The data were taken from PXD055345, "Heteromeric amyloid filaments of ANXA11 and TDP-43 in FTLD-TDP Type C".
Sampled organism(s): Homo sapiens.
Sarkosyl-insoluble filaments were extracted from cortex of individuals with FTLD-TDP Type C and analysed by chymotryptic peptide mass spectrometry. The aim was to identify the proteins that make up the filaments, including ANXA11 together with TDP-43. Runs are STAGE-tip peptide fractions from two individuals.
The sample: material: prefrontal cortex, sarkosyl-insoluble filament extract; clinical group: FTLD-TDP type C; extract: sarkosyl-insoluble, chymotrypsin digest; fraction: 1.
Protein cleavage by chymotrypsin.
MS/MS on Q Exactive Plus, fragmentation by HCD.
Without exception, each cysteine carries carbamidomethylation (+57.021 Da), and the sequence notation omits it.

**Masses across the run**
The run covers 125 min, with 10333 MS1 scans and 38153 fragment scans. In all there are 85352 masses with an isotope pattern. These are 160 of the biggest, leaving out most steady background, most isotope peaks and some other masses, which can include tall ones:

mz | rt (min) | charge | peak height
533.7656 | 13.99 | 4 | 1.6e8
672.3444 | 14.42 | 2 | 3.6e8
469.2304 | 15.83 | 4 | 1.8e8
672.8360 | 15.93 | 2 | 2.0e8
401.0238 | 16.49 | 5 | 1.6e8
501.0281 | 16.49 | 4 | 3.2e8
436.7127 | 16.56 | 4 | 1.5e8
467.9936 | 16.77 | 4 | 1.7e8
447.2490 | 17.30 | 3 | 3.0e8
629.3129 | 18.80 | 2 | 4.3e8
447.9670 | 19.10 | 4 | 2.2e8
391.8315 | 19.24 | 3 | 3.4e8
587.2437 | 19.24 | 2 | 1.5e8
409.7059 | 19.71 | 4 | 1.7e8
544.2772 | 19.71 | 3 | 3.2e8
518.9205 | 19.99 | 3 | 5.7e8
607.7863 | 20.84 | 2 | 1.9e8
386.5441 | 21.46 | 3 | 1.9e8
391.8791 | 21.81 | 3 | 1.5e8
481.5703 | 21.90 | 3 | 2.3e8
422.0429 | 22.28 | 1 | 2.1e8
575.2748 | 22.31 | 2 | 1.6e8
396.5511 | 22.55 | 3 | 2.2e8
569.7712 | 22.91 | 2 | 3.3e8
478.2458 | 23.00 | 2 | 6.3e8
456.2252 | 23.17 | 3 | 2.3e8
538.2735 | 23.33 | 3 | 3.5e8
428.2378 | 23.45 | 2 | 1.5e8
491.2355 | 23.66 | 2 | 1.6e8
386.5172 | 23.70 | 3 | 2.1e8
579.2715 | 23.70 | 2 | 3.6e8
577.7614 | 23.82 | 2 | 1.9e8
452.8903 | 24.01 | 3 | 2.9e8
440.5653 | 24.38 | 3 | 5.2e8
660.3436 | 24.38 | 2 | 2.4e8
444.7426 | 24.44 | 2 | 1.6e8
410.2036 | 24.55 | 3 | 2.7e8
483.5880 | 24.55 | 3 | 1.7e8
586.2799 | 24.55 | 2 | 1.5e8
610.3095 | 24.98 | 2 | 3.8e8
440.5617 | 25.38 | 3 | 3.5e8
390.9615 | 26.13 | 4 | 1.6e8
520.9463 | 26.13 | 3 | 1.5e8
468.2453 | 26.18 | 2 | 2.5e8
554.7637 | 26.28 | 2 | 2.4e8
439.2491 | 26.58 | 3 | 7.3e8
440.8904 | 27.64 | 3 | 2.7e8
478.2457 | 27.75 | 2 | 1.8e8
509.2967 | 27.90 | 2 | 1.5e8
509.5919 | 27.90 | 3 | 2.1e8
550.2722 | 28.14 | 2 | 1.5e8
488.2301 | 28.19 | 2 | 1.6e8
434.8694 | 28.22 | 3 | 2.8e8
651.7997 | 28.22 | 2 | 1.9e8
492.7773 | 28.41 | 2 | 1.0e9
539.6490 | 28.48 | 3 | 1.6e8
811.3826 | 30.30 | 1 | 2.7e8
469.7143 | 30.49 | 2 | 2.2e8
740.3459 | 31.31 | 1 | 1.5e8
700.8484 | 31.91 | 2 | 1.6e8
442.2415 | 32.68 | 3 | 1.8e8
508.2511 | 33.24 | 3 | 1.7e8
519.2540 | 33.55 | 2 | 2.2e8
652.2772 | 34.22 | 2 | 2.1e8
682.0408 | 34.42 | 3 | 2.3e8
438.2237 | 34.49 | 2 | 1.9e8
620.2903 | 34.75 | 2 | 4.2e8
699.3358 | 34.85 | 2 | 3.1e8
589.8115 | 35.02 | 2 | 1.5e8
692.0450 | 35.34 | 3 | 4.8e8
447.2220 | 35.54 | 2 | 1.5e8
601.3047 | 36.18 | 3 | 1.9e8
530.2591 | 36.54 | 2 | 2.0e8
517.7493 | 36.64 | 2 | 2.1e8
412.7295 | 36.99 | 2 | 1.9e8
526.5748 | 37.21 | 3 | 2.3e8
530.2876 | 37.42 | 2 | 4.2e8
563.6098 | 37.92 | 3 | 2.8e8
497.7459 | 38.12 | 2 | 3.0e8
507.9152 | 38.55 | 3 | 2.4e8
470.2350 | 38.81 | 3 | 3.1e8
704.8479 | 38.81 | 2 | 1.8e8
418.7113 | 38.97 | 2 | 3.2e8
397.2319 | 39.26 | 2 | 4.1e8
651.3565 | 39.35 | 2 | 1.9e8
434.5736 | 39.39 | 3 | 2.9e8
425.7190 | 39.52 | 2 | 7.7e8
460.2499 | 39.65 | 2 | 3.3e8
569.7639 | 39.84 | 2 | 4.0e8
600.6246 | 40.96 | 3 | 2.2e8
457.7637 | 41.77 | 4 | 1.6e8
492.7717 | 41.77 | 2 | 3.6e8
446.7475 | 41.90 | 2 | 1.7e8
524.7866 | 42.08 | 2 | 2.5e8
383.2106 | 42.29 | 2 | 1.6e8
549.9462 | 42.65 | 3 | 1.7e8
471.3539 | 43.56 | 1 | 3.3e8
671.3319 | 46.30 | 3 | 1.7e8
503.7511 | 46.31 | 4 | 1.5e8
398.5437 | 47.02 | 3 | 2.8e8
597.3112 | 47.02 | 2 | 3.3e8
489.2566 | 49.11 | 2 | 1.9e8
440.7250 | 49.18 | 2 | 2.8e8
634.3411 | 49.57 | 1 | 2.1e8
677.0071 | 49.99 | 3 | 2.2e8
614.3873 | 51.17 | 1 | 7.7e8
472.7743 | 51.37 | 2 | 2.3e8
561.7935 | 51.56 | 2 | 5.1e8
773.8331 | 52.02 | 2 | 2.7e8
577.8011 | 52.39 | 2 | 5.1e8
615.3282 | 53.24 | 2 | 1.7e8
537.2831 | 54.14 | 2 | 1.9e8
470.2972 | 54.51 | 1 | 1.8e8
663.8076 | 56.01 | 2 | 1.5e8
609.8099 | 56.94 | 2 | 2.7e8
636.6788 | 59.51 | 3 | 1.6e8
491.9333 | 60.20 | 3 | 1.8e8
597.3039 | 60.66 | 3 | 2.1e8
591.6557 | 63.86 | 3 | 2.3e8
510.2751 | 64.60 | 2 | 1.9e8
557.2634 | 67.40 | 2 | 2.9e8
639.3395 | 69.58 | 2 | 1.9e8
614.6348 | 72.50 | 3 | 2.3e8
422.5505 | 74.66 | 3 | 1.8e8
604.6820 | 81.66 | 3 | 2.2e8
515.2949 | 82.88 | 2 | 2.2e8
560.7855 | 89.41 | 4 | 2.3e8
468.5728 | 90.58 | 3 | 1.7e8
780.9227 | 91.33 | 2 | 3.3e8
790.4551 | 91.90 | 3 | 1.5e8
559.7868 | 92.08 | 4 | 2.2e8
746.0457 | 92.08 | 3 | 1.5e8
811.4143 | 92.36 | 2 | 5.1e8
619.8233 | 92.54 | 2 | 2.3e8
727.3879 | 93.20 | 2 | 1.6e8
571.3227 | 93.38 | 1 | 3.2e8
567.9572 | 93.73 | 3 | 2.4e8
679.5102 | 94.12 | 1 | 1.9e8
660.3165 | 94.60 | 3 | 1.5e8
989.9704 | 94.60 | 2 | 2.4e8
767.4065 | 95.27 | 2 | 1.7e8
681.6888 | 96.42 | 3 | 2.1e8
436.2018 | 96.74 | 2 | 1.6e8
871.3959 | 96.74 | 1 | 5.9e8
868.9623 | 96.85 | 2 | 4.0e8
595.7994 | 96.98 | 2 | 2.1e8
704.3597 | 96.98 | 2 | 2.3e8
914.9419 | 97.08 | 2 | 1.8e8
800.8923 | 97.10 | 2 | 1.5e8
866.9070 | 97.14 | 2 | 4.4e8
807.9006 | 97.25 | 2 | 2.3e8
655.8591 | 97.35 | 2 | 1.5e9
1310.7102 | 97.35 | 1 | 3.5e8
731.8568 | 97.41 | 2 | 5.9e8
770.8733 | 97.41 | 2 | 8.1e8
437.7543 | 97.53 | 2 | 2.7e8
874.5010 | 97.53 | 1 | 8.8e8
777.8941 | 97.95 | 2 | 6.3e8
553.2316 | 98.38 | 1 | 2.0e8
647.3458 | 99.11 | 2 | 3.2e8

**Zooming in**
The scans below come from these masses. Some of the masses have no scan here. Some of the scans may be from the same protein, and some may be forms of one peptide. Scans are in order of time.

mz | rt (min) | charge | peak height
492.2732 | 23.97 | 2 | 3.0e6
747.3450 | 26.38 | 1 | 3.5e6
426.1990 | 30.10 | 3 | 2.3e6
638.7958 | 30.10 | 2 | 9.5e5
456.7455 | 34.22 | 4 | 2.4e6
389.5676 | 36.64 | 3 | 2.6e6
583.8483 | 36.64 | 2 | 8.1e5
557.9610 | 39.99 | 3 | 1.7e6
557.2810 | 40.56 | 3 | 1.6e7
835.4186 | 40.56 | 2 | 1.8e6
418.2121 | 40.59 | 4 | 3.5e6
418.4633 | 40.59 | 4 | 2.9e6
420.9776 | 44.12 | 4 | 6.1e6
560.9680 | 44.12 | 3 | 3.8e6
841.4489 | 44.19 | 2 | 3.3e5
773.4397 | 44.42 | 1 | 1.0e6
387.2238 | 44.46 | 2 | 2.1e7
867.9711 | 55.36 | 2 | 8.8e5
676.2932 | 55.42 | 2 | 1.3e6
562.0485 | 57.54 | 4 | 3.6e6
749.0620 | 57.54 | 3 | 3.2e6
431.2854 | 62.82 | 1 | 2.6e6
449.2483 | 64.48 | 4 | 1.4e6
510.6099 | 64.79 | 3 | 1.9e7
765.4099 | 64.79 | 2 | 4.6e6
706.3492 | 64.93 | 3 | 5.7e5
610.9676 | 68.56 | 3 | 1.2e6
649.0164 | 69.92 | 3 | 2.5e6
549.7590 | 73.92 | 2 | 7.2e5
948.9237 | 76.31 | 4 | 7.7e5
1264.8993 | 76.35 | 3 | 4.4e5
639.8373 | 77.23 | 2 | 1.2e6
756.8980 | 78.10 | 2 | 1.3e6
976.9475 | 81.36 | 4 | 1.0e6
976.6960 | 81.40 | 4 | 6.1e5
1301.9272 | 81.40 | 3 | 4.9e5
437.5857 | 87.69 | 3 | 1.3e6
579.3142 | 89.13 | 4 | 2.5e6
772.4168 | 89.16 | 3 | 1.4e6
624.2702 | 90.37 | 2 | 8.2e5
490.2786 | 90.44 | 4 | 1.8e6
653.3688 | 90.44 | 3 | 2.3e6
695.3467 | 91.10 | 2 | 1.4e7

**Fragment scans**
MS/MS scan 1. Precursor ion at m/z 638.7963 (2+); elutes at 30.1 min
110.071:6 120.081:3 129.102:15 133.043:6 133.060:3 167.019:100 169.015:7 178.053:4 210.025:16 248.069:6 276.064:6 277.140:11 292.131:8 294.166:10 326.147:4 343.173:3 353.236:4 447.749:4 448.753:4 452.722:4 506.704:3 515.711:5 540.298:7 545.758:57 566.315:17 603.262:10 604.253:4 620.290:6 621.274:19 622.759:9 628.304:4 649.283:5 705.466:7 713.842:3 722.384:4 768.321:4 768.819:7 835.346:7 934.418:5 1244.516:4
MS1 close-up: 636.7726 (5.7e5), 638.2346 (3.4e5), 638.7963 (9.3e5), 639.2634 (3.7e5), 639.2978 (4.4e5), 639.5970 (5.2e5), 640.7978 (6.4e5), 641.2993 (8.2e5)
Ranked matches:
#1 ADRVGEGRACW, 0.90
From: G-protein-signaling modulator 1 (GPSM1, Q86YR5)
Peaks accounted for:
133.043: imm(C(cam))
326.147: b(3)-NH3
343.173: b(3)
545.758: y(9)++
628.304: b(6)
649.283: y(5)
835.346: y(7)
934.418: y(8)

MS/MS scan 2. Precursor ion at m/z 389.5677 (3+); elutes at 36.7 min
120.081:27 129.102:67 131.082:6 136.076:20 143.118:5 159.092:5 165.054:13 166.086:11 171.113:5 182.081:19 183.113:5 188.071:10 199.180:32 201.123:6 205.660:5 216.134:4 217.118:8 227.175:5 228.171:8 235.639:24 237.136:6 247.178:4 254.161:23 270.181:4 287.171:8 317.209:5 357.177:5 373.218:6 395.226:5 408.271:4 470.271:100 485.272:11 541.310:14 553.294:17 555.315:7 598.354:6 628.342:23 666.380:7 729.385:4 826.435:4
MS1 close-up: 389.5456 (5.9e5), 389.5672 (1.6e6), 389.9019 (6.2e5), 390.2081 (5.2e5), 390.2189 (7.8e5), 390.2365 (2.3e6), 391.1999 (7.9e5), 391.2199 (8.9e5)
Ranked matches:
#1 VKLPTSAPRPT, 0.99
From: Cytoskeleton-associated protein 5 (CKAP5, Q14008)
Peaks accounted for:
217.118: y(2)
228.171: b(2)
235.639: y(4)++
270.181: b(5)++
357.177: internal PTSA
373.218: y(3)
470.271: y(4)
541.310: y(5)
628.342: y(6)
729.385: y(7)
826.435: y(8)

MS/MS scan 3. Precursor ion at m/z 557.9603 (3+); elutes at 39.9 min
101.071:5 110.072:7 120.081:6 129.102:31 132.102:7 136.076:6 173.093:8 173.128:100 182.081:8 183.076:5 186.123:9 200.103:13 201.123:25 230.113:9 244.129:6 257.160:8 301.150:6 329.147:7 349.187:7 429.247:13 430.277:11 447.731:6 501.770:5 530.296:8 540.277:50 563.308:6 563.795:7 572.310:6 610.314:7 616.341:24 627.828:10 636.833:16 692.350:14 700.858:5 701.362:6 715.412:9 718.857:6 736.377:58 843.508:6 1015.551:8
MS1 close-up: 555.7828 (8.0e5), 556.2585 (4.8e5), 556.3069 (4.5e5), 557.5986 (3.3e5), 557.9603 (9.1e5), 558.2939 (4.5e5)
Ranked matches:
#1 SIAQEQGDKVGEARAL, 0.99
From: G-protein-signaling modulator 1 (GPSM1, Q86YR5)
Peaks accounted for:
101.071: imm(Q)
132.102: y(1)
173.128: a(2)
200.103: internal AQ
201.123: b(2)
244.129: internal DK
301.150: internal GDK
329.147: internal AQE
430.277: y(4)
563.308: y(11)-H2O++
563.795: y(11)-NH3++
572.310: y(11)++
616.341: y(6)
627.828: y(12)-H2O++
636.833: y(12)++
692.350: y(13)-NH3++
700.858: y(13)++
701.362: y(13)++ isotope
715.412: y(7)
736.377: y(14)++
843.508: y(8)
1015.551: y(10)

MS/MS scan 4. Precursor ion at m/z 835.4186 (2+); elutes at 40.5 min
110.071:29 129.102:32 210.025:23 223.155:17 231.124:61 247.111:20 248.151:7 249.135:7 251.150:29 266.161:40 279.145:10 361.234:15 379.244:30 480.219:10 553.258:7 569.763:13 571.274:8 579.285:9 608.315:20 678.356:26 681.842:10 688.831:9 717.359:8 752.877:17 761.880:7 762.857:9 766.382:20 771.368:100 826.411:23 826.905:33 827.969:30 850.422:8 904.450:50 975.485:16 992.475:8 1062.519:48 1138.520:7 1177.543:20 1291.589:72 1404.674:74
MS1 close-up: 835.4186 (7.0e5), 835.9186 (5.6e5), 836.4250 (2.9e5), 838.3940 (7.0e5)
Ranked matches:
#1 KHINDSAPEVRDAAF, 0.99
From: Cytoskeleton-associated protein 5 (CKAP5, Q14008)
Peaks accounted for:
110.071: imm(H)
223.155: internal HI-CO
248.151: b(2)-H2O
249.135: b(2)-NH3
251.150: internal HI
266.161: b(2)
361.234: b(3)-H2O
379.244: b(3)
480.219: internal HIND
579.285: y(5)
608.315: b(5)
678.356: y(6)
681.842: b(12)++
717.359: b(13)++
752.877: b(14)++
762.857: y(14)-NH3++
766.382: b(7)
771.368: y(14)++
826.411: parent-H2O++
826.905: parent-NH3++
904.450: y(8)
975.485: y(9)
992.475: b(9)
1062.519: y(10)
1177.543: y(11)
1291.589: y(12)
1404.674: y(13)

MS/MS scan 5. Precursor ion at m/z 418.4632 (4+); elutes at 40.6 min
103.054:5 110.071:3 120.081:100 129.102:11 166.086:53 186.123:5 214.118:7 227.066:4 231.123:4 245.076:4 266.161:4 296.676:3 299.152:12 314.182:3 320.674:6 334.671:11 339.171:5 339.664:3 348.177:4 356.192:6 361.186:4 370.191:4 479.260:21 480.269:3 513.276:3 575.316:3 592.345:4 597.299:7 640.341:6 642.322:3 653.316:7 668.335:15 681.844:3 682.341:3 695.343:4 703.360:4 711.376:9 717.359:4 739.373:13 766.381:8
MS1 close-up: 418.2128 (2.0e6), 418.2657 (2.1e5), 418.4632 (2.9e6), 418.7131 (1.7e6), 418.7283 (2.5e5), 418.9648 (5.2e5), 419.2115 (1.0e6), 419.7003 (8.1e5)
Ranked matches:
#1 KHINDSAPEVRDAAF with an M+1 precursor, 0.90
From: Cytoskeleton-associated protein 5 (CKAP5, Q14008)
Peaks accounted for:
110.071: imm(H)
120.081: imm(F)
166.086: y(1)
266.161: b(2)
339.171: b(6)-H2O++
339.664: b(6)-NH3++
348.177: b(6)++
597.299: internal PEVRD
668.335: internal PEVRDA
681.844: b(12)++
682.341: b(12)++ isotope
695.343: b(6)
717.359: b(13)++
766.381: b(7)

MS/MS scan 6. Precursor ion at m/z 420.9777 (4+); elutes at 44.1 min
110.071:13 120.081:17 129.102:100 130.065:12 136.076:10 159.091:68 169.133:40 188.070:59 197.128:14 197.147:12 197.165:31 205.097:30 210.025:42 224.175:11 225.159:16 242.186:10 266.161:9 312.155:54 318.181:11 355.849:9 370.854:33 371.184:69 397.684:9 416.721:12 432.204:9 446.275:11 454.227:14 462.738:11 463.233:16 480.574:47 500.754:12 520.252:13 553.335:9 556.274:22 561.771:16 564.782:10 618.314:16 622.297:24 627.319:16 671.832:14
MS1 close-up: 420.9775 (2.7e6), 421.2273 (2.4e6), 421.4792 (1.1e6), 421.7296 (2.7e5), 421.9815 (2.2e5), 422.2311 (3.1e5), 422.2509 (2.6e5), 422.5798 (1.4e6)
Ranked matches:
#1 KLPVDQKCEHKLW, 0.99
From: Cytoskeleton-associated protein 5 (CKAP5, Q14008)
Peaks accounted for:
110.071: imm(H)
159.091: imm(W)
205.097: y(1)
224.175: b(2)-H2O
225.159: b(2)-NH3
242.186: b(2)
312.155: internal PVD
318.181: y(2)
416.721: parent-NH3++++
446.275: y(3)
480.574: y(11)+++
500.754: y(7)++
553.335: b(5)
556.274: y(8)-NH3++
564.782: y(8)++
618.314: b(10)++
622.297: y(9)++
671.832: y(10)++

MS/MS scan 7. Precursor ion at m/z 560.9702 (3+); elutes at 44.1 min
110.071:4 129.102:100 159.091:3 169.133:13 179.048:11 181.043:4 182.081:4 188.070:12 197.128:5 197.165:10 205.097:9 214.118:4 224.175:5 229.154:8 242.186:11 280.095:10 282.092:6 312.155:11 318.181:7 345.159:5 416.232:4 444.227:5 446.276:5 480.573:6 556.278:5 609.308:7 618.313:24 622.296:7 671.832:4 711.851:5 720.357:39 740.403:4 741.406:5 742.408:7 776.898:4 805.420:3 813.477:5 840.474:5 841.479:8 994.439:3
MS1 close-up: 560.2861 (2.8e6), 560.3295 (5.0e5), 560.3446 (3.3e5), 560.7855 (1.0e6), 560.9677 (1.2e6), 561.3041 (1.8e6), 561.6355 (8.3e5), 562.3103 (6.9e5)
Same neutral mass as scan 6, in a different charge state and at about the same time. Recurring here: scan 6's b(2), b(10)++, y(1), y(2), y(3), y(9)++, y(10)++ and y(11)+++.
Ranked matches:
#1 KLPVDQKCEHKLW, 0.90
From: Cytoskeleton-associated protein 5 (CKAP5, Q14008)
Peaks accounted for:
110.071: imm(H)
159.091: imm(W)
205.097: y(1)
224.175: b(2)-H2O
242.186: b(2)
312.155: internal PVD
318.181: y(2)
446.276: y(3)
480.573: y(11)+++
609.308: b(10)-H2O++
618.313: b(10)++
622.296: y(9)++
671.832: y(10)++
711.851: y(11)-NH3++
720.357: y(11)++
776.898: y(12)++

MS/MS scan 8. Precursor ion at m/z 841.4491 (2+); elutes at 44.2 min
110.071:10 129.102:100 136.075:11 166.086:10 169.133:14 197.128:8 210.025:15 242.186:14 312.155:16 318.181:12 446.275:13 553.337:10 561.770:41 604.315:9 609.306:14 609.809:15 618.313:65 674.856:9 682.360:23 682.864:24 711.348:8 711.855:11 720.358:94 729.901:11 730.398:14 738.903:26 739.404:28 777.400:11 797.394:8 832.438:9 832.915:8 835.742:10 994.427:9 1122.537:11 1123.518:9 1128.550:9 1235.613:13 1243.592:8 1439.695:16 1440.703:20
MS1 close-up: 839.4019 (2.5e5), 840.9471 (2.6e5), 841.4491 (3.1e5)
Ranked matches:
#1 KLPVDQKCEHKLW with an M+1 precursor, 0.99
From: Cytoskeleton-associated protein 5 (CKAP5, Q14008)
Peaks accounted for:
110.071: imm(H)
169.133: internal PV-CO
197.128: internal PV
242.186: b(2)
312.155: internal PVD
318.181: y(2)
446.275: y(3)
553.337: b(5)
609.306: b(10)-H2O++
609.809: b(10)-H2O++ isotope
618.313: b(10)++
682.360: b(11)++
682.864: b(11)++ isotope
711.348: y(11)-H2O++
711.855: y(11)-H2O++ isotope
720.358: y(11)++
729.901: b(12)-H2O++
730.398: b(12)-NH3++
738.903: b(12)++
739.404: b(12)++ isotope
832.438: parent-NH3++
1128.550: y(8)
1235.613: b(10)
1243.592: y(9)
1439.695: y(11)
1440.703: y(11) isotope

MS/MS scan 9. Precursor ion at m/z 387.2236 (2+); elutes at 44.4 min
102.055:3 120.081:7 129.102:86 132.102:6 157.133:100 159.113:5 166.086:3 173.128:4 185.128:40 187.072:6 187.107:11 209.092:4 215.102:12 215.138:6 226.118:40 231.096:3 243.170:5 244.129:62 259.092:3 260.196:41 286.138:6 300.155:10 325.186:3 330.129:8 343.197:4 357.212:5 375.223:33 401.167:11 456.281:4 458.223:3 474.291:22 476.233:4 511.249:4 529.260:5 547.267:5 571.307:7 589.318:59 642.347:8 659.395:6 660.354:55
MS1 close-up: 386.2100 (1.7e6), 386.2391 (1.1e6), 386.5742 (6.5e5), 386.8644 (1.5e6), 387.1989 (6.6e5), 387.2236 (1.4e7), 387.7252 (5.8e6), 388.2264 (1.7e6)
Ranked matches:
#1 LADVDKL, 0.99
From: Cytoskeleton-associated protein 5 (CKAP5, Q14008)
Peaks accounted for:
132.102: y(1)
157.133: a(2)
185.128: b(2)
187.072: internal AD
187.107: internal DV-CO
215.102: internal DV
243.170: y(2)-NH3
244.129: internal DK
260.196: y(2)
286.138: internal ADV
300.155: b(3)
330.129: internal DVD
343.197: internal VDK
357.212: y(3)-H2O
375.223: y(3)
401.167: internal ADVD
456.281: y(4)-H2O
458.223: internal DVDK
474.291: y(4)
571.307: y(5)-H2O
589.318: y(5)
642.347: b(6)
660.354: y(6)

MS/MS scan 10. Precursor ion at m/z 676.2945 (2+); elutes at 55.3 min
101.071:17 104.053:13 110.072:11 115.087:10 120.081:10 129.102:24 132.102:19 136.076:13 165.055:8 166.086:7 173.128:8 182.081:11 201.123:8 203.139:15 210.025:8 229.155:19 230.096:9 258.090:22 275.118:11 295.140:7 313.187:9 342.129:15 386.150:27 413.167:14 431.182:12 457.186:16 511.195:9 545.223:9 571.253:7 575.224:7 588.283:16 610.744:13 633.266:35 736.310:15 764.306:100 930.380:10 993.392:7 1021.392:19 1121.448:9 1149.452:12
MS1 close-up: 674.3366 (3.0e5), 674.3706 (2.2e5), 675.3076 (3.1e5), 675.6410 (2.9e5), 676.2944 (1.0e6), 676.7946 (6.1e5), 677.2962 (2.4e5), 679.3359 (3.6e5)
Ranked matches:
#1 MDRTEMPCQAL, 0.99
From: Cytoskeleton-associated protein 5 (CKAP5, Q14008)
Peaks accounted for:
101.071: imm(Q)
104.053: imm(M)
132.102: y(1)
203.139: y(2)
230.096: internal PC-CO
258.090: internal PC
313.187: y(3)-H2O
386.150: b(3)-NH3
431.182: b(7)++
457.186: internal PCQA
511.195: b(8)++
571.253: y(5)-NH3
575.224: b(9)++
588.283: y(5)
610.744: b(10)++
633.266: b(5)
736.310: a(6)
764.306: b(6)
993.392: a(8)
1021.392: b(8)
1121.448: a(9)
1149.452: b(9)

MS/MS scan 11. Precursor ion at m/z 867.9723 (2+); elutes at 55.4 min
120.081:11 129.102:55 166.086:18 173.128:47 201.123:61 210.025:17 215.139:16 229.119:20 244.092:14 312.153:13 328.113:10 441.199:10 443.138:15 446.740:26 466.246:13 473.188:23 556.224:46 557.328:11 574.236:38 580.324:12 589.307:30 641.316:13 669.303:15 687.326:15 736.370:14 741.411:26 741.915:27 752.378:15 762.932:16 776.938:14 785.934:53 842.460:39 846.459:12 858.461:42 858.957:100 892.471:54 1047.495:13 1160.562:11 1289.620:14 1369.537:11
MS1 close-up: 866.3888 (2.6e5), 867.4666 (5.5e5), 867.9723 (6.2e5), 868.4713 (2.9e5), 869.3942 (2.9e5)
Ranked matches:
#1 SLVKELGDRAAQGRAY with an M+1 precursor, 0.90
From: G-protein-signaling modulator 1 (GPSM1, Q86YR5)
Peaks accounted for:
173.128: a(2)
201.123: b(2)
446.740: y(8)++
466.246: y(4)
557.328: b(5)
589.307: y(11)++
736.370: y(7)
741.411: b(14)++
741.915: b(14)++ isotope
776.938: b(15)++
842.460: b(8)
858.461: parent-H2O++
858.957: parent-NH3++
892.471: y(8)
1047.495: y(10)-NH3
1289.620: y(12)-NH3

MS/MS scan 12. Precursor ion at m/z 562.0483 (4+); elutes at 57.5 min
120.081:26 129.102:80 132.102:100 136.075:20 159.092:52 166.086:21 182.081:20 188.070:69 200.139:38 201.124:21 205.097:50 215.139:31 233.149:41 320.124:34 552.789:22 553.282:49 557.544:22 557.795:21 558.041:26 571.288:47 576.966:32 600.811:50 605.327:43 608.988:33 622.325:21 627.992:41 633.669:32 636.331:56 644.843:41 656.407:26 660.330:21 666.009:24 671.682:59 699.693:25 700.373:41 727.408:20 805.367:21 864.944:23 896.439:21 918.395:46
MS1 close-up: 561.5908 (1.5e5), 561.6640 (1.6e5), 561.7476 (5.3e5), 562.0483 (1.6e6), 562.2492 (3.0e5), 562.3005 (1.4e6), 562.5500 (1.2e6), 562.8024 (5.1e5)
Ranked matches:
#1 LARTIGDRMGEAKASGNLGNTL, 0.90
From: G-protein-signaling modulator 1 (GPSM1, Q86YR5)
Peaks accounted for:
132.102: y(1)
215.139: y(2)-H2O
233.149: y(2)
557.544: parent-H2O++++
557.795: parent-NH3++++
558.041: parent-NH3++++ isotope
576.966: b(17)+++
600.811: b(11)++
633.669: b(19)+++
636.331: b(12)++
671.682: b(20)+++
700.373: b(13)++
727.408: b(7)
864.944: b(17)++

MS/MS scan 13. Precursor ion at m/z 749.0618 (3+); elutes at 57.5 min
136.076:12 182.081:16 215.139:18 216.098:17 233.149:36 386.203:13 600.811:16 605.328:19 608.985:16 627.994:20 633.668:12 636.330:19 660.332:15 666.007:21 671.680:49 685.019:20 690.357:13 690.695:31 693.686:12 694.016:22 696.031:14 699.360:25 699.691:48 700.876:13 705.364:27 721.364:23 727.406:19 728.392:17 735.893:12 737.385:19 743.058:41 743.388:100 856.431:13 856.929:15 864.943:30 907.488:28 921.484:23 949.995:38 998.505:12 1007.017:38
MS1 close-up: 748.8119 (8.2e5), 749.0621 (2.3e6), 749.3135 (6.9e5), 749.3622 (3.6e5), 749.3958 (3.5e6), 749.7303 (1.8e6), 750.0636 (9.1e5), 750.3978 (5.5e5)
The same neutral mass as scan 12, at another charge and at about the same time. Recurring here: that scan's b(7), b(11)++, b(12)++, b(17)++ and y(2).
Ranked matches:
#1 LARTIGDRMGEAKASGNLGNTL, 0.90
From: G-protein-signaling modulator 1 (GPSM1, Q86YR5)
Peaks accounted for:
215.139: y(2)-H2O
216.098: internal NT
233.149: y(2)
386.203: y(4)-H2O
600.811: b(11)++
636.330: b(12)++
727.406: b(7)
735.893: b(14)++
743.058: parent-H2O+++
743.388: parent-NH3+++
856.431: b(17)-NH3++
856.929: b(17)-NH3++ isotope
864.943: b(17)++
921.484: b(18)++
949.995: b(19)++
998.505: b(20)-NH3++
1007.017: b(20)++

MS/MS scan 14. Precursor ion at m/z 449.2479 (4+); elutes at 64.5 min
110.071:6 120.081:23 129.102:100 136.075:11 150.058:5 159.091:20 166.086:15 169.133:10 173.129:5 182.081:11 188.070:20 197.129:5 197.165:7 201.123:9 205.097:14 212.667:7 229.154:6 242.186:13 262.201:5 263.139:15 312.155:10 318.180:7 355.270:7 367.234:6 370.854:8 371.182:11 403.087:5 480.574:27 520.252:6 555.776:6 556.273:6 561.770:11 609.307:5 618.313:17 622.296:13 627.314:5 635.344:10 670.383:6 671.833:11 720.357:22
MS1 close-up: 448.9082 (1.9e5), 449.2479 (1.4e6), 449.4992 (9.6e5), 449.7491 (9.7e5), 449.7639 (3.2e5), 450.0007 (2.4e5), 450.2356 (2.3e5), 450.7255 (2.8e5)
Compared with scan 7, the neutral mass is about 113.07 Da heavier. Recurring here: scan 7's y(1), y(2), y(9)++, y(10)++, y(11)++ and y(11)+++.
Ranked matches:
#1 LKLPVDQKCEHKLW, 0.90
From: Cytoskeleton-associated protein 5 (CKAP5, Q14008)
Peaks accounted for:
110.071: imm(H)
159.091: imm(W)
169.133: b(3)-H2O++
205.097: y(1)
242.186: b(2)
312.155: internal PVD
318.180: y(2)
355.270: b(3)
480.574: y(11)+++
555.776: y(8)-H2O++
556.273: y(8)-NH3++
622.296: y(9)++
671.833: y(10)++
720.357: y(11)++

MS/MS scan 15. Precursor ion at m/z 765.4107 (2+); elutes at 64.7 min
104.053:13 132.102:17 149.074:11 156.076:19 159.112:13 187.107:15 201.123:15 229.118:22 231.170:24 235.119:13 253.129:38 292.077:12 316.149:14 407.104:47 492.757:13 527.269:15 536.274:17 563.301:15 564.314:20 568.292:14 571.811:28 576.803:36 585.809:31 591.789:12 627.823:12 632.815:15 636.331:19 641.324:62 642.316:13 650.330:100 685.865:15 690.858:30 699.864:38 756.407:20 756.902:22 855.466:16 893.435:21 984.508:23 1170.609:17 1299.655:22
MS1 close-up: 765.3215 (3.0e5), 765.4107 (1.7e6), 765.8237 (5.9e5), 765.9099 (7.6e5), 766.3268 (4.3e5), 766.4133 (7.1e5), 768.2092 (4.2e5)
Ranked matches:
#1 QERKEALESVEVL, 0.99
From: Cytoskeleton-associated protein 5 (CKAP5, Q14008)
Peaks accounted for:
132.102: y(1)
159.112: internal SV-CO
187.107: internal SV
201.123: internal VE-CO
229.118: internal VE
231.170: y(2)
316.149: internal ESV
492.757: b(8)++
527.269: b(9)-H2O++
536.274: b(9)++
576.803: b(10)-H2O++
585.809: b(10)++
641.324: b(11)-H2O++
650.330: b(11)++
690.858: b(12)-H2O++
699.864: b(12)++
756.407: parent-H2O++
756.902: parent-NH3++
855.466: b(7)
984.508: b(8)
1170.609: b(10)
1299.655: b(11)

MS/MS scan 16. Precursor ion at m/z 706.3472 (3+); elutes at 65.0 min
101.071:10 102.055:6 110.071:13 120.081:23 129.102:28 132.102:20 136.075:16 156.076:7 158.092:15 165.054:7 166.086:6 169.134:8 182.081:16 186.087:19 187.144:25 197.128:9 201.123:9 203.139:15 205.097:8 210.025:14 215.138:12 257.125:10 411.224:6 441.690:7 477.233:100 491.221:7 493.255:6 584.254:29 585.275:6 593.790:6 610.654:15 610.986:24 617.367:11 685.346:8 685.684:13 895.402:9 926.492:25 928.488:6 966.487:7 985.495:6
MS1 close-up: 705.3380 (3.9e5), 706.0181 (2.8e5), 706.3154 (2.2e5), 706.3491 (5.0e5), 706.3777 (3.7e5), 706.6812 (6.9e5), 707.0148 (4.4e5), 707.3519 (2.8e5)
Ranked matches:
#1 NAAN[+0.9840]ATQDPGHLPPDVRETL, 0.60
#2 NAANATQ[+0.9840]DPGHLPPDVRETL, 0.15
#3 another sequence or form, 0.25
From: G-protein-signaling modulator 1 (GPSM1, Q86YR5), if the peptide is right
Peaks accounted for (top candidate):
101.071: imm(Q)
102.055: imm(E)
110.071: imm(H)
132.102: y(1)
158.092: a(2)
186.087: b(2)
215.138: y(2)-H2O
257.125: b(3)
617.367: y(5)
926.492: y(8)
966.487: y(18)++

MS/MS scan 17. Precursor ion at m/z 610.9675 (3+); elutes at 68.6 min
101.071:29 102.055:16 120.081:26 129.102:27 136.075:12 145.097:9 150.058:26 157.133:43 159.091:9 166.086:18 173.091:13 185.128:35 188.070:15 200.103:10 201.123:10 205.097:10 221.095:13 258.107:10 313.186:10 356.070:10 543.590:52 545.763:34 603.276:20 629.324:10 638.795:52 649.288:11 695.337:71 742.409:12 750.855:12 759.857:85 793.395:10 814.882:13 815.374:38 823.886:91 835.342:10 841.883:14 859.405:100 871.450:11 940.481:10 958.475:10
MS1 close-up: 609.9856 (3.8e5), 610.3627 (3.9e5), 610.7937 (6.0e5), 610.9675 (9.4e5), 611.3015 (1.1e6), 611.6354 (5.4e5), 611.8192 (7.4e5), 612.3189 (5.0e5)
Against scan 1, this peptide measures about 554.30 Da heavier. Shared peaks include scan 1's y(5), y(7) and y(9)++.
Ranked matches:
#1 IAQELADRVGEGRACW, 0.99
From: G-protein-signaling modulator 1 (GPSM1, Q86YR5)
Peaks accounted for:
101.071: imm(Q)
102.055: imm(E)
157.133: a(2)
159.091: imm(W)
185.128: b(2)
200.103: internal AQ
205.097: y(1)
258.107: internal QE
313.186: b(3)
545.763: y(9)++
603.276: y(10)++
638.795: y(11)++
649.288: y(5)
695.337: y(12)++
750.855: y(13)-H2O++
759.857: y(13)++
814.882: y(14)-H2O++
815.374: y(14)-NH3++
823.886: y(14)++
835.342: y(7)
859.405: y(15)++

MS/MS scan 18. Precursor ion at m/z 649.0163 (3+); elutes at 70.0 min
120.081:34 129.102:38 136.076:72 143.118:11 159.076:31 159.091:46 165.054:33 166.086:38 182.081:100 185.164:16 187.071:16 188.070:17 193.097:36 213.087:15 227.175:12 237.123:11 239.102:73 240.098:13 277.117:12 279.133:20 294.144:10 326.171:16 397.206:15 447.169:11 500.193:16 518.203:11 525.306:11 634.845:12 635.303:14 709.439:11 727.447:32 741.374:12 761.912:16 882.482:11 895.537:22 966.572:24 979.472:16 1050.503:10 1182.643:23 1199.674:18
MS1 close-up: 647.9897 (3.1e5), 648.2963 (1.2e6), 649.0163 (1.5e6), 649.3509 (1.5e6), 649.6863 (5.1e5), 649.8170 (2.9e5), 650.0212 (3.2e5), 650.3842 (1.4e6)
Ranked matches:
#1 VLGRLTSPAASEKPDLAGY, 0.90
From: G-protein-signaling modulator 1 (GPSM1, Q86YR5)
Peaks accounted for:
136.076: imm(Y)
159.076: internal AS
182.081: y(1)
185.164: a(2)
213.087: internal PD
239.102: y(2)
326.171: internal PDL
397.206: internal PDLA
635.303: y(6)
709.439: b(7)-H2O
727.447: b(7)
761.912: b(15)++
882.482: b(18)++
895.537: b(9)
966.572: b(10)
979.472: y(9)
1050.503: y(10)
1182.643: b(12)

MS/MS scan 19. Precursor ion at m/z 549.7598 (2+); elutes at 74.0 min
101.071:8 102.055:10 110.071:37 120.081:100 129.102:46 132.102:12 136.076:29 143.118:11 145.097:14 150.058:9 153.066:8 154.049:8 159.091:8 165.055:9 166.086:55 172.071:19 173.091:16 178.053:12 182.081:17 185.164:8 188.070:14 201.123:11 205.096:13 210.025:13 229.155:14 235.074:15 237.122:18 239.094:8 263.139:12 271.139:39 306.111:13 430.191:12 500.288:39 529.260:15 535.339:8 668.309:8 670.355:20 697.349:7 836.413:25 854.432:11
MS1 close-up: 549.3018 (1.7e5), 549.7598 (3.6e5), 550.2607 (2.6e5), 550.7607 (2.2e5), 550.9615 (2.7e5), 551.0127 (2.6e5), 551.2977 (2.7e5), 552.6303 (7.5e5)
Ranked matches:
#1 TAEQVVSM[+15.9949]AF, 0.99
From: Cytoskeleton-associated protein 5 (CKAP5, Q14008)
Peaks accounted for:
101.071: imm(Q)
102.055: imm(E)
120.081: imm(F)
145.097: a(2)
166.086: y(1)
173.091: b(2)
237.122: y(2)
306.111: internal SM[+15.9949]A
430.191: b(4)
529.260: b(5)
697.349: b(7)-H2O

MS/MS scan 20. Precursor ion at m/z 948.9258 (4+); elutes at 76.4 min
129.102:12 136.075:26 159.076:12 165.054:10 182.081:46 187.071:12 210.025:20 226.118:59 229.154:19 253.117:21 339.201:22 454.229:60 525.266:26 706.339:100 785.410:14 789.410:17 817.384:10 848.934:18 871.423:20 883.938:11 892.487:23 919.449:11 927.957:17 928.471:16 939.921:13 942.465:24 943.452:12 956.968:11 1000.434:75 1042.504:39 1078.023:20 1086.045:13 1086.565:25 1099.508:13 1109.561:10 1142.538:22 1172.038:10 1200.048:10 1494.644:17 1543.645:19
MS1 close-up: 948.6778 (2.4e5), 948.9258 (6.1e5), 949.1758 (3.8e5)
Ranked matches:
#1 RSQQELEAKLEQQQSAGGDAEGGGDDGDEVPQIDAY with an M+2 precursor, 0.90
From: Cytoskeleton-associated protein 5 (CKAP5, Q14008)
Peaks accounted for:
136.075: imm(Y)
159.076: internal SA
182.081: y(1)
187.071: internal DA
226.118: internal PQ
253.117: y(2)
339.201: internal PQI
454.229: internal EVPQ
525.266: internal PQIDA
706.339: y(6)
848.934: b(14)++
871.423: b(7)
883.938: b(15)-NH3++
919.449: b(16)-NH3++
927.957: b(16)++
942.465: b(8)
1042.504: b(19)++
1078.023: b(20)++
1142.538: b(21)++

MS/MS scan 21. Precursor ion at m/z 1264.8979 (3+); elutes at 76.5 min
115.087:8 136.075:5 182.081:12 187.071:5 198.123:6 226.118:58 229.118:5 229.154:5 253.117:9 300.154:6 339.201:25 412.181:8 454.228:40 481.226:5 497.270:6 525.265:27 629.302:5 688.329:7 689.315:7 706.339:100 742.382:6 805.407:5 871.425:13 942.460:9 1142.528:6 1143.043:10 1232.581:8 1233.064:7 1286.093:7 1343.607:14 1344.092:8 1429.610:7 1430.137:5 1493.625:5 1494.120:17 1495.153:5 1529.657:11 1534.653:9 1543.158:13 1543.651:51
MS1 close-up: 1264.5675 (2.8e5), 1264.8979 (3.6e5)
Ranked matches:
#1 RSQQELEAKLEQQQ[+0.9840]SAGGDAEGGGDDGDEVPQIDAY with an M+1 precursor, 0.30
#2 RSQQELEAKLEQQ[+0.9840]QSAGGDAEGGGDDGDEVPQIDAY with an M+1 precursor, 0.30
#3 RSQQELEAKLEQ[+0.9840]QQSAGGDAEGGGDDGDEVPQIDAY with an M+1 precursor, 0.30
From: Cytoskeleton-associated protein 5 (CKAP5, Q14008)
Peaks accounted for (top candidate):
136.075: imm(Y)
182.081: y(1)
187.071: internal DA
198.123: internal PQ-CO
226.118: internal PQ
229.118: internal EV
253.117: y(2)
300.154: internal IDA
339.201: internal PQI
454.228: internal EVPQ
481.226: y(4)
525.265: internal PQIDA
629.302: b(5)
688.329: y(6)-H2O
689.315: y(6)-NH3
706.339: y(6)
742.382: b(6)
805.407: y(7)
871.425: b(7)
942.460: b(8)
1143.043: b(21)++
1286.093: b(25)++
1343.607: b(26)++
1429.610: b(28)++
1494.120: b(29)++
1534.653: b(30)-H2O++
1543.651: b(30)++

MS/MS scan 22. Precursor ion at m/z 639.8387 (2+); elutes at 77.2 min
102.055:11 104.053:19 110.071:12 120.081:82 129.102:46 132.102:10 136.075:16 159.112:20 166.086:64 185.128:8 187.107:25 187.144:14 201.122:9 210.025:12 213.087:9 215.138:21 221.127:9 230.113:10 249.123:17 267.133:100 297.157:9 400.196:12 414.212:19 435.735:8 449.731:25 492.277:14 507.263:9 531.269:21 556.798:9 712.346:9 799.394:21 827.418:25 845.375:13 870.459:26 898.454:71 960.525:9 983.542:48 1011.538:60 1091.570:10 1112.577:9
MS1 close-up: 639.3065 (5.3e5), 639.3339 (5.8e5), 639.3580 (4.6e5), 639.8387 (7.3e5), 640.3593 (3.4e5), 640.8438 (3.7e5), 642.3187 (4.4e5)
Ranked matches:
#1 VSMGRPAQALTF with an M+1 precursor, 0.99
From: G-protein-signaling modulator 1 (GPSM1, Q86YR5)
Peaks accounted for:
104.053: imm(M)
120.081: imm(F)
159.112: a(2)
166.086: y(1)
185.128: internal AL
187.107: b(2)
187.144: internal LT-CO
215.138: internal LT
249.123: y(2)-H2O
267.133: y(2)
297.157: internal PAQ
414.212: b(8)++
449.731: b(9)++
531.269: b(5)
556.798: b(11)++
827.418: b(8)
870.459: a(9)
898.454: b(9)
960.525: y(9)
983.542: a(10)
1011.538: b(10)
1091.570: y(10)
1112.577: b(11)

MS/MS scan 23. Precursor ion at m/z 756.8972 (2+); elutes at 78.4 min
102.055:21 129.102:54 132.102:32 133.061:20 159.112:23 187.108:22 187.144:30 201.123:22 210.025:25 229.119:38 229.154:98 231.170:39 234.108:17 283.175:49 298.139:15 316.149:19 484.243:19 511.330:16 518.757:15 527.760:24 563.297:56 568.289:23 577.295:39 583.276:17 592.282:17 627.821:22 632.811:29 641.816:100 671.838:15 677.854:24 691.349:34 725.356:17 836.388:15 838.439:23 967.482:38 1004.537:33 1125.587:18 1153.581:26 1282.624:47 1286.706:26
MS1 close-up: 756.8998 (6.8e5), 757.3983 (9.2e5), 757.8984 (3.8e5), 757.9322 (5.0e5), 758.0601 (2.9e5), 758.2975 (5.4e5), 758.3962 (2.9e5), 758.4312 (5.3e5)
Compared with scan 15, the neutral mass is about 17.03 Da lighter. Shared peaks include that scan's y(1) and y(2). Shifted by that mass, divided by the ion's charge: that scan's b(7) to 838.439, b(8) to 967.482, b(8)++ to 484.243, b(9)++ to 527.760, b(10) to 1153.581.
Ranked matches:
#1 [-17.0265]-QERKEALESVEVL, 0.99
From: Cytoskeleton-associated protein 5 (CKAP5, Q14008)
Peaks accounted for:
102.055: imm(E)
132.102: y(1)
159.112: internal SV-CO
187.108: internal SV
201.123: internal VE-CO
229.119: internal VE
231.170: y(2)
298.139: internal ESV-H2O
316.149: internal ESV
484.243: b(8)++
518.757: b(9)-H2O++
527.760: b(9)++
568.289: b(10)-H2O++
577.295: b(10)++
632.811: b(11)-H2O++
641.816: b(11)++
691.349: b(12)++
725.356: b(6)
838.439: b(7)
967.482: b(8)
1125.587: a(10)
1153.581: b(10)
1282.624: b(11)

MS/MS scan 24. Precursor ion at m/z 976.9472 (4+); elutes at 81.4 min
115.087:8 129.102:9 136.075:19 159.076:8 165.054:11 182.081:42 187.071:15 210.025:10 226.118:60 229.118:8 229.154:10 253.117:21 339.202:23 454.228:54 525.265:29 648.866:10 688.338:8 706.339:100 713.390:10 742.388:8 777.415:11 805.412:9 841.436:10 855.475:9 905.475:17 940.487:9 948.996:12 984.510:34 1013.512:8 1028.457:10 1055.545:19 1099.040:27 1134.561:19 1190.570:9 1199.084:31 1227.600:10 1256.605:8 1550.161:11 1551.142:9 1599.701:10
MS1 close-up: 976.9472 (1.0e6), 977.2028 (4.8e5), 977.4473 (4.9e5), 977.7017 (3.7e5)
Ranked matches:
#1 LRSQQELEAKLEQQQSAGGDAEGGGDDGDEVPQIDAY with an M+1 precursor, 0.99
From: Cytoskeleton-associated protein 5 (CKAP5, Q14008)
Peaks accounted for:
136.075: imm(Y)
159.076: internal SA
182.081: y(1)
187.071: internal DA
226.118: internal PQ
229.118: internal EV
253.117: y(2)
339.202: internal PQI
454.228: internal EVPQ
525.265: internal PQIDA
648.866: b(11)++
688.338: y(6)-H2O
706.339: y(6)
713.390: b(12)++
742.388: b(6)
777.415: b(13)++
805.412: y(7)
841.436: b(14)++
855.475: b(7)
905.475: b(15)++
940.487: b(16)-NH3++
948.996: b(16)++
984.510: b(8)
1055.545: b(9)
1099.040: b(20)++
1134.561: b(21)++
1190.570: b(22)-NH3++
1199.084: b(22)++
1227.600: b(23)++
1550.161: b(30)++
1599.701: b(31)++

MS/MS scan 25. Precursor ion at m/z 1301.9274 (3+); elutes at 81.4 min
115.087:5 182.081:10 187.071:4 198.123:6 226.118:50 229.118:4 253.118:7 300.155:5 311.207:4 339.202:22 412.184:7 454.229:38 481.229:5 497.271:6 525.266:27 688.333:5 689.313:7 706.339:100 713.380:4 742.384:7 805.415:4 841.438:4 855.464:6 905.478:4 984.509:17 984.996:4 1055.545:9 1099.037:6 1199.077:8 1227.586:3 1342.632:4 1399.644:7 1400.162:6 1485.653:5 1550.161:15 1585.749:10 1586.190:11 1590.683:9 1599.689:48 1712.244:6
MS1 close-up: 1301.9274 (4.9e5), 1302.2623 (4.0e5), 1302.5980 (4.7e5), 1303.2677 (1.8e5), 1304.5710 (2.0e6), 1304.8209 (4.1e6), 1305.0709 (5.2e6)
Ranked matches:
#1 LRSQQELEAKLEQQQSAGGDAEGGGDDGDEVPQIDAY, 0.90
From: Cytoskeleton-associated protein 5 (CKAP5, Q14008)
Peaks accounted for:
182.081: y(1)
187.071: internal DA
198.123: internal PQ-CO
226.118: internal PQ
229.118: internal EV
253.118: y(2)
300.155: internal IDA
339.202: internal PQI
454.229: internal EVPQ
481.229: y(4)
525.266: internal PQIDA
688.333: y(6)-H2O
689.313: y(6)-NH3
706.339: y(6)
713.380: b(12)++
742.384: b(6)
805.415: y(7)
841.438: b(14)++
855.464: b(7)
905.478: b(15)++
984.509: b(8)
1055.545: b(9)
1099.037: b(20)++
1199.077: b(22)++
1227.586: b(23)++
1399.644: b(27)++
1485.653: b(29)++
1550.161: b(30)++

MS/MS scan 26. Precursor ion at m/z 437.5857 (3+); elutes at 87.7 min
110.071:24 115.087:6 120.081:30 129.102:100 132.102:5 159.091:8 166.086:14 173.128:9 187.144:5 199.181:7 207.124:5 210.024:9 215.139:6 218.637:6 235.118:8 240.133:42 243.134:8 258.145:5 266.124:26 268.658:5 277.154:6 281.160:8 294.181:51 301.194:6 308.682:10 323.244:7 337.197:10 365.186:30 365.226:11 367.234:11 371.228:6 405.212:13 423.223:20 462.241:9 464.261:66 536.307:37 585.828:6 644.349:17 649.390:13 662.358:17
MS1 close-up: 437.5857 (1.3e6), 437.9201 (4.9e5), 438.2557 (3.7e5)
Ranked matches:
#1 AGHVVPTILEKF, 0.99
From: Cytoskeleton-associated protein 5 (CKAP5, Q14008)
Peaks accounted for:
110.071: imm(H)
120.081: imm(F)
166.086: y(1)
187.144: internal TI-CO
215.139: internal TI
240.133: internal EK-H2O
243.134: internal LE
258.145: internal EK
266.124: b(3)
268.658: y(4)++
277.154: y(2)-NH3
281.160: b(6)++
294.181: y(2)
371.228: internal LEK
405.212: y(3)-H2O
423.223: y(3)
464.261: b(5)
536.307: y(4)
644.349: b(7)-H2O
649.390: y(5)
662.358: b(7)

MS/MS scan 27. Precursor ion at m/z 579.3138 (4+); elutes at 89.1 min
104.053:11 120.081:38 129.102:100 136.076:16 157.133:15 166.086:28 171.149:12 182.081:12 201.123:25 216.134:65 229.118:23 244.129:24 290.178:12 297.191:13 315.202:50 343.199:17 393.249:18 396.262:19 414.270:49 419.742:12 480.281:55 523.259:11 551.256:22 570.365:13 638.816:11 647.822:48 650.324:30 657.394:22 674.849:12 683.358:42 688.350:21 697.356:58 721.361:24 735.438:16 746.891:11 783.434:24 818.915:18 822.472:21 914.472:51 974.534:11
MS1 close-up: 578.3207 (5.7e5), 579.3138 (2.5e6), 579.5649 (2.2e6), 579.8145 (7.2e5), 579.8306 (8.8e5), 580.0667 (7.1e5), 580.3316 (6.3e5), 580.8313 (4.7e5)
Ranked matches:
#1 VENAHVAGKTTGEVVSGVVSKVF, 0.99
From: Cytoskeleton-associated protein 5 (CKAP5, Q14008)
Peaks accounted for:
120.081: imm(F)
166.086: y(1)
201.123: a(2)
216.134: internal SK
229.118: b(2)
244.129: internal VSG
290.178: y(5)++
297.191: internal VSK-H2O
315.202: internal VSK
343.199: internal VVSG
393.249: y(3)
414.270: internal VVSK
480.281: y(4)
523.259: a(5)
551.256: b(5)
638.816: b(13)-H2O++
647.822: b(13)++
650.324: b(6)
688.350: b(14)-H2O++
697.356: b(14)++
721.361: b(7)
735.438: y(7)
746.891: b(15)++
818.915: b(17)++
822.472: y(8)

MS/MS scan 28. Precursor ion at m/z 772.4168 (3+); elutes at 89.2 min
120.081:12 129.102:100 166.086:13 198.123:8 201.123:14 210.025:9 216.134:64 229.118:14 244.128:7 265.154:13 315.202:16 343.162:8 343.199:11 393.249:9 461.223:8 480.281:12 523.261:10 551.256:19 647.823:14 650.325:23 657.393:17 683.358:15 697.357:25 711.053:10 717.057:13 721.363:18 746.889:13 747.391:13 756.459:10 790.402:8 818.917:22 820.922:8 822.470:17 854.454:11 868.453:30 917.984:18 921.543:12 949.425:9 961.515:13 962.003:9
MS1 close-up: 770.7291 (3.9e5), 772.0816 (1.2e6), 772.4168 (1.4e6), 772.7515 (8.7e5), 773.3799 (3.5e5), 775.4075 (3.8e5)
Ranked matches:
#1 VENAHVAGKTTGEVVSGVVSKVF with an M+1 precursor, 0.99
From: Cytoskeleton-associated protein 5 (CKAP5, Q14008)
Peaks accounted for:
120.081: imm(F)
166.086: y(1)
198.123: internal SK-H2O
201.123: a(2)
216.134: internal SK
229.118: b(2)
244.128: internal VSG
265.154: y(2)
315.202: internal VSK
343.162: b(3)
343.199: internal VVSG
393.249: y(3)
480.281: y(4)
523.261: a(5)
551.256: b(5)
647.823: b(13)++
650.325: b(6)
697.357: b(14)++
721.363: b(7)
746.889: b(15)++
747.391: b(15)++ isotope
790.402: b(16)++
818.917: b(17)++
822.470: y(8)
868.453: b(18)++
917.984: b(19)++
921.543: y(9)

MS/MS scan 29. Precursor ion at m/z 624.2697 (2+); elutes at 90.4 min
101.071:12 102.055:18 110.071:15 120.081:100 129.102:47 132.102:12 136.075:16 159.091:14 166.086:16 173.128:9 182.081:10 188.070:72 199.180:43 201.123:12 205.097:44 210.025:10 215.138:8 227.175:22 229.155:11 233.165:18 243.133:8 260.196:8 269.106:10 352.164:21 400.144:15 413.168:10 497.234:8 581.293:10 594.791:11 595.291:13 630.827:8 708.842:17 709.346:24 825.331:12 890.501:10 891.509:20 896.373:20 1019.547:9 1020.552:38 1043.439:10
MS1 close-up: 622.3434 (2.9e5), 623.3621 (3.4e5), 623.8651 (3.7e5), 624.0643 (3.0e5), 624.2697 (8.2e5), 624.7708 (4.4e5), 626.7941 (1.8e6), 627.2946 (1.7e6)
Ranked matches:
#1 MHMPAEQAFW, 0.99
From: TBC1 domain family member 10A (TBC1D10A, Q9BXI6) (or a close relative)
Peaks accounted for:
101.071: imm(Q)
102.055: imm(E)
110.071: imm(H)
120.081: imm(F)
159.091: imm(W)
205.097: y(1)
269.106: b(2)
352.164: y(2)
400.144: b(3)
413.168: b(7)++
497.234: internal PAEQA
825.331: b(7)
896.373: b(8)
1043.439: b(9)

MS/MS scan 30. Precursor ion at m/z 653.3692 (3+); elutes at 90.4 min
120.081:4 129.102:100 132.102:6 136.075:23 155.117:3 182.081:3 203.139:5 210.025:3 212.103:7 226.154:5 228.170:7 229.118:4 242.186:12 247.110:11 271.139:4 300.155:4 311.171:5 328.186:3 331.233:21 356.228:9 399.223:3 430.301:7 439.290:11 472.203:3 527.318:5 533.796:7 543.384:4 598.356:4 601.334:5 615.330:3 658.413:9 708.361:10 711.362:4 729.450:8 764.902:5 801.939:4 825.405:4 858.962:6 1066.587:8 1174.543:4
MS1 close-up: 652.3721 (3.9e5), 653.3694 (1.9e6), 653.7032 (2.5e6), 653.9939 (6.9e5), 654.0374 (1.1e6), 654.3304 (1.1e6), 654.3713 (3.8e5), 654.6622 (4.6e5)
Ranked matches:
#1 IKNPKLEAGDYADLVKAL, 0.99
From: Cytoskeleton-associated protein 5 (CKAP5, Q14008)
Peaks accounted for:
132.102: y(1)
136.075: imm(Y)
203.139: y(2)
212.103: internal NP
226.154: internal PK
228.170: internal VK
229.118: internal DL
242.186: b(2)
300.155: internal ADL
328.186: internal DLV
331.233: y(3)
356.228: b(3)
399.223: internal ADLV
430.301: y(4)
533.796: b(10)++
543.384: y(5)
615.330: b(11)++
658.413: y(6)
708.361: b(13)++
729.450: y(7)
764.902: b(14)++
801.939: y(15)++
858.962: y(16)++
1066.587: b(10)

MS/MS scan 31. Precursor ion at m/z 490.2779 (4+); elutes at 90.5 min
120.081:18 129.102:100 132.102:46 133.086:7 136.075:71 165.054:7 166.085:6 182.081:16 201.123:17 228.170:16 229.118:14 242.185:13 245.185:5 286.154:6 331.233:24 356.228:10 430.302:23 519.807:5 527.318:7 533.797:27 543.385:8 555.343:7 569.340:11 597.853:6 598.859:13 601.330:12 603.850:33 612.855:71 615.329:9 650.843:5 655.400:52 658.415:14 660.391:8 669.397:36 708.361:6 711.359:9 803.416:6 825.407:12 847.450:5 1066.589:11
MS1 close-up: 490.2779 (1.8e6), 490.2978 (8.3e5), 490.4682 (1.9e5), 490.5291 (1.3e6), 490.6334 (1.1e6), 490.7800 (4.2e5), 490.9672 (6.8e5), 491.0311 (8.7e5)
Same neutral mass as scan 30, at another charge and at about the same time. The peaks in common include scan 30's b(10)++, b(11)++, b(13)++, y(1), y(3), y(4), y(5) and y(6).
Ranked matches:
#1 IKNPKLEAGDYADLVKAL, 0.99
From: Cytoskeleton-associated protein 5 (CKAP5, Q14008)
Peaks accounted for:
132.102: y(1)
136.075: imm(Y)
242.185: b(2)
331.233: y(3)
356.228: b(3)
430.302: y(4)
533.797: b(10)++
543.385: y(5)
615.329: b(11)++
650.843: b(12)++
658.415: y(6)
708.361: b(13)++
1066.589: b(10)

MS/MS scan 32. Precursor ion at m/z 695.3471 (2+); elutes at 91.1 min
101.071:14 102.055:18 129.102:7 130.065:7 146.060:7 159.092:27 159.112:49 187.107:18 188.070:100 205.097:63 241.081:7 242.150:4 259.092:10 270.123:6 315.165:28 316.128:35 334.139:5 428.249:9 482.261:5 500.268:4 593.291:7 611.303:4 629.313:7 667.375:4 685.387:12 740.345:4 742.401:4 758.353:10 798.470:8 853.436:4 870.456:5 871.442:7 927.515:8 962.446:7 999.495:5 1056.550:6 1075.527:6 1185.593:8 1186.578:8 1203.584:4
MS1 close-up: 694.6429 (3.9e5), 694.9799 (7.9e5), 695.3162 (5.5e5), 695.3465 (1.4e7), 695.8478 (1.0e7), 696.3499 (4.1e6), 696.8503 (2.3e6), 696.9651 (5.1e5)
Ranked matches:
#1 SVQLKELEEEW, 0.99
From: Cytoskeleton-associated protein 5 (CKAP5, Q14008)
Peaks accounted for:
101.071: imm(Q)
102.055: imm(E)
159.092: imm(W)
159.112: a(2)
187.107: b(2)
205.097: y(1)
241.081: internal EE-H2O
242.150: internal QL
259.092: internal EE
315.165: b(3)
316.128: y(2)-H2O
334.139: y(2)
428.249: b(4)
500.268: internal KELE
593.291: y(9)-H2O++
667.375: b(6)-H2O
685.387: b(6)
798.470: b(7)
927.515: b(8)
962.446: y(7)
1056.550: b(9)
1075.527: y(8)
1185.593: b(10)
1203.584: y(9)

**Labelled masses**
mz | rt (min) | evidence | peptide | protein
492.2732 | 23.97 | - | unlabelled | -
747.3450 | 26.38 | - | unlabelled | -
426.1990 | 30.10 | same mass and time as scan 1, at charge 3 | ADRVGEGRACW | GPSM1
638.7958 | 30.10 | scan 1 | ADRVGEGRACW | GPSM1
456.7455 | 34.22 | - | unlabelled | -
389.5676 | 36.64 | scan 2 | VKLPTSAPRPT | CKAP5
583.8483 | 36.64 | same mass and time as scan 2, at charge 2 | VKLPTSAPRPT | CKAP5
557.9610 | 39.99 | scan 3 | SIAQEQGDKVGEARAL | GPSM1
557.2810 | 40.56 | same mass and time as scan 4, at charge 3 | KHINDSAPEVRDAAF | CKAP5
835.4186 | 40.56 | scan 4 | KHINDSAPEVRDAAF | CKAP5
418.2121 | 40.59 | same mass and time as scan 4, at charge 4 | KHINDSAPEVRDAAF | CKAP5
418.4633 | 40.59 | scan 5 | KHINDSAPEVRDAAF with an M+1 precursor | CKAP5
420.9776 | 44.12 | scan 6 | KLPVDQKCEHKLW | CKAP5
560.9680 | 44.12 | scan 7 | KLPVDQKCEHKLW | CKAP5
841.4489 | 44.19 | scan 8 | KLPVDQKCEHKLW with an M+1 precursor | CKAP5
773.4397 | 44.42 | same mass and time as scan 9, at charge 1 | LADVDKL | CKAP5
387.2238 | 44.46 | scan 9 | LADVDKL | CKAP5
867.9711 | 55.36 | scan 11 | SLVKELGDRAAQGRAY with an M+1 precursor | GPSM1
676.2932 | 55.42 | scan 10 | MDRTEMPCQAL | CKAP5
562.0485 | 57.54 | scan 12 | LARTIGDRMGEAKASGNLGNTL | GPSM1
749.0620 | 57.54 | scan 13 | LARTIGDRMGEAKASGNLGNTL | GPSM1
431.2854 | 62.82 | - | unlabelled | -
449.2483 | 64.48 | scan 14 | LKLPVDQKCEHKLW | CKAP5
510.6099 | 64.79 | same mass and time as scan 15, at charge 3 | QERKEALESVEVL | CKAP5
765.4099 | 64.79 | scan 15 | QERKEALESVEVL | CKAP5
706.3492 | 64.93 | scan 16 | NAAN[+0.9840]ATQDPGHLPPDVRETL (uncertain) | GPSM1, if the peptide is right
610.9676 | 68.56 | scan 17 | IAQELADRVGEGRACW | GPSM1
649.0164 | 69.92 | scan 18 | VLGRLTSPAASEKPDLAGY | GPSM1
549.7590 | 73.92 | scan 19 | TAEQVVSM[+15.9949]AF | CKAP5
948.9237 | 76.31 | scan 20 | RSQQELEAKLEQQQSAGGDAEGGGDDGDEVPQIDAY with an M+2 precursor | CKAP5
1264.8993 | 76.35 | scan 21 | RSQQELEAKLEQQQ[+0.9840]SAGGDAEGGGDDGDEVPQIDAY with an M+1 precursor (uncertain) | CKAP5
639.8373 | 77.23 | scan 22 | VSMGRPAQALTF with an M+1 precursor | GPSM1
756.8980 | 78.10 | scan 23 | [-17.0265]-QERKEALESVEVL | CKAP5
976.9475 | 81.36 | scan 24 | LRSQQELEAKLEQQQSAGGDAEGGGDDGDEVPQIDAY with an M+1 precursor | CKAP5
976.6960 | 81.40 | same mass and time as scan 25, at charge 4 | LRSQQELEAKLEQQQSAGGDAEGGGDDGDEVPQIDAY | CKAP5
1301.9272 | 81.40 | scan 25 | LRSQQELEAKLEQQQSAGGDAEGGGDDGDEVPQIDAY | CKAP5
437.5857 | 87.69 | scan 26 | AGHVVPTILEKF | CKAP5
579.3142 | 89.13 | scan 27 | VENAHVAGKTTGEVVSGVVSKVF | CKAP5
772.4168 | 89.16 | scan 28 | VENAHVAGKTTGEVVSGVVSKVF with an M+1 precursor | CKAP5
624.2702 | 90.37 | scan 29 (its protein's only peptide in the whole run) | MHMPAEQAFW | TBC1D10A (or a close relative) (rests on one peptide)
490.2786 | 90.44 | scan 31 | IKNPKLEAGDYADLVKAL | CKAP5
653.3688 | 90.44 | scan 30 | IKNPKLEAGDYADLVKAL | CKAP5
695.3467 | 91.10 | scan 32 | SVQLKELEEEW | CKAP5

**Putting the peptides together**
- Scans 1, 3, 11, 12, 13, 17, 18 and 22: 7 peptides of G-protein-signaling modulator 1 (GPSM1, Q86YR5). These scans cover residues 95-116, 134-149, 197-212, 318-333, 340-351 and 381-399 of its 675 residues. Scan 16 may belong here too.
- Scans 2, 4, 5, 6, 7, 8, 9, 10, 14, 15, 19, 20, 21, 23, 24, 25, 26, 27, 28, 30, 31 and 32: 14 peptides of Cytoskeleton-associated protein 5 (CKAP5, Q14008). These scans cover residues 8-21, 76-98, 208-229, 232-268, 294-324, 359-370, 446-460, 479-485, 630-640 and 715-724 of its 2032 residues.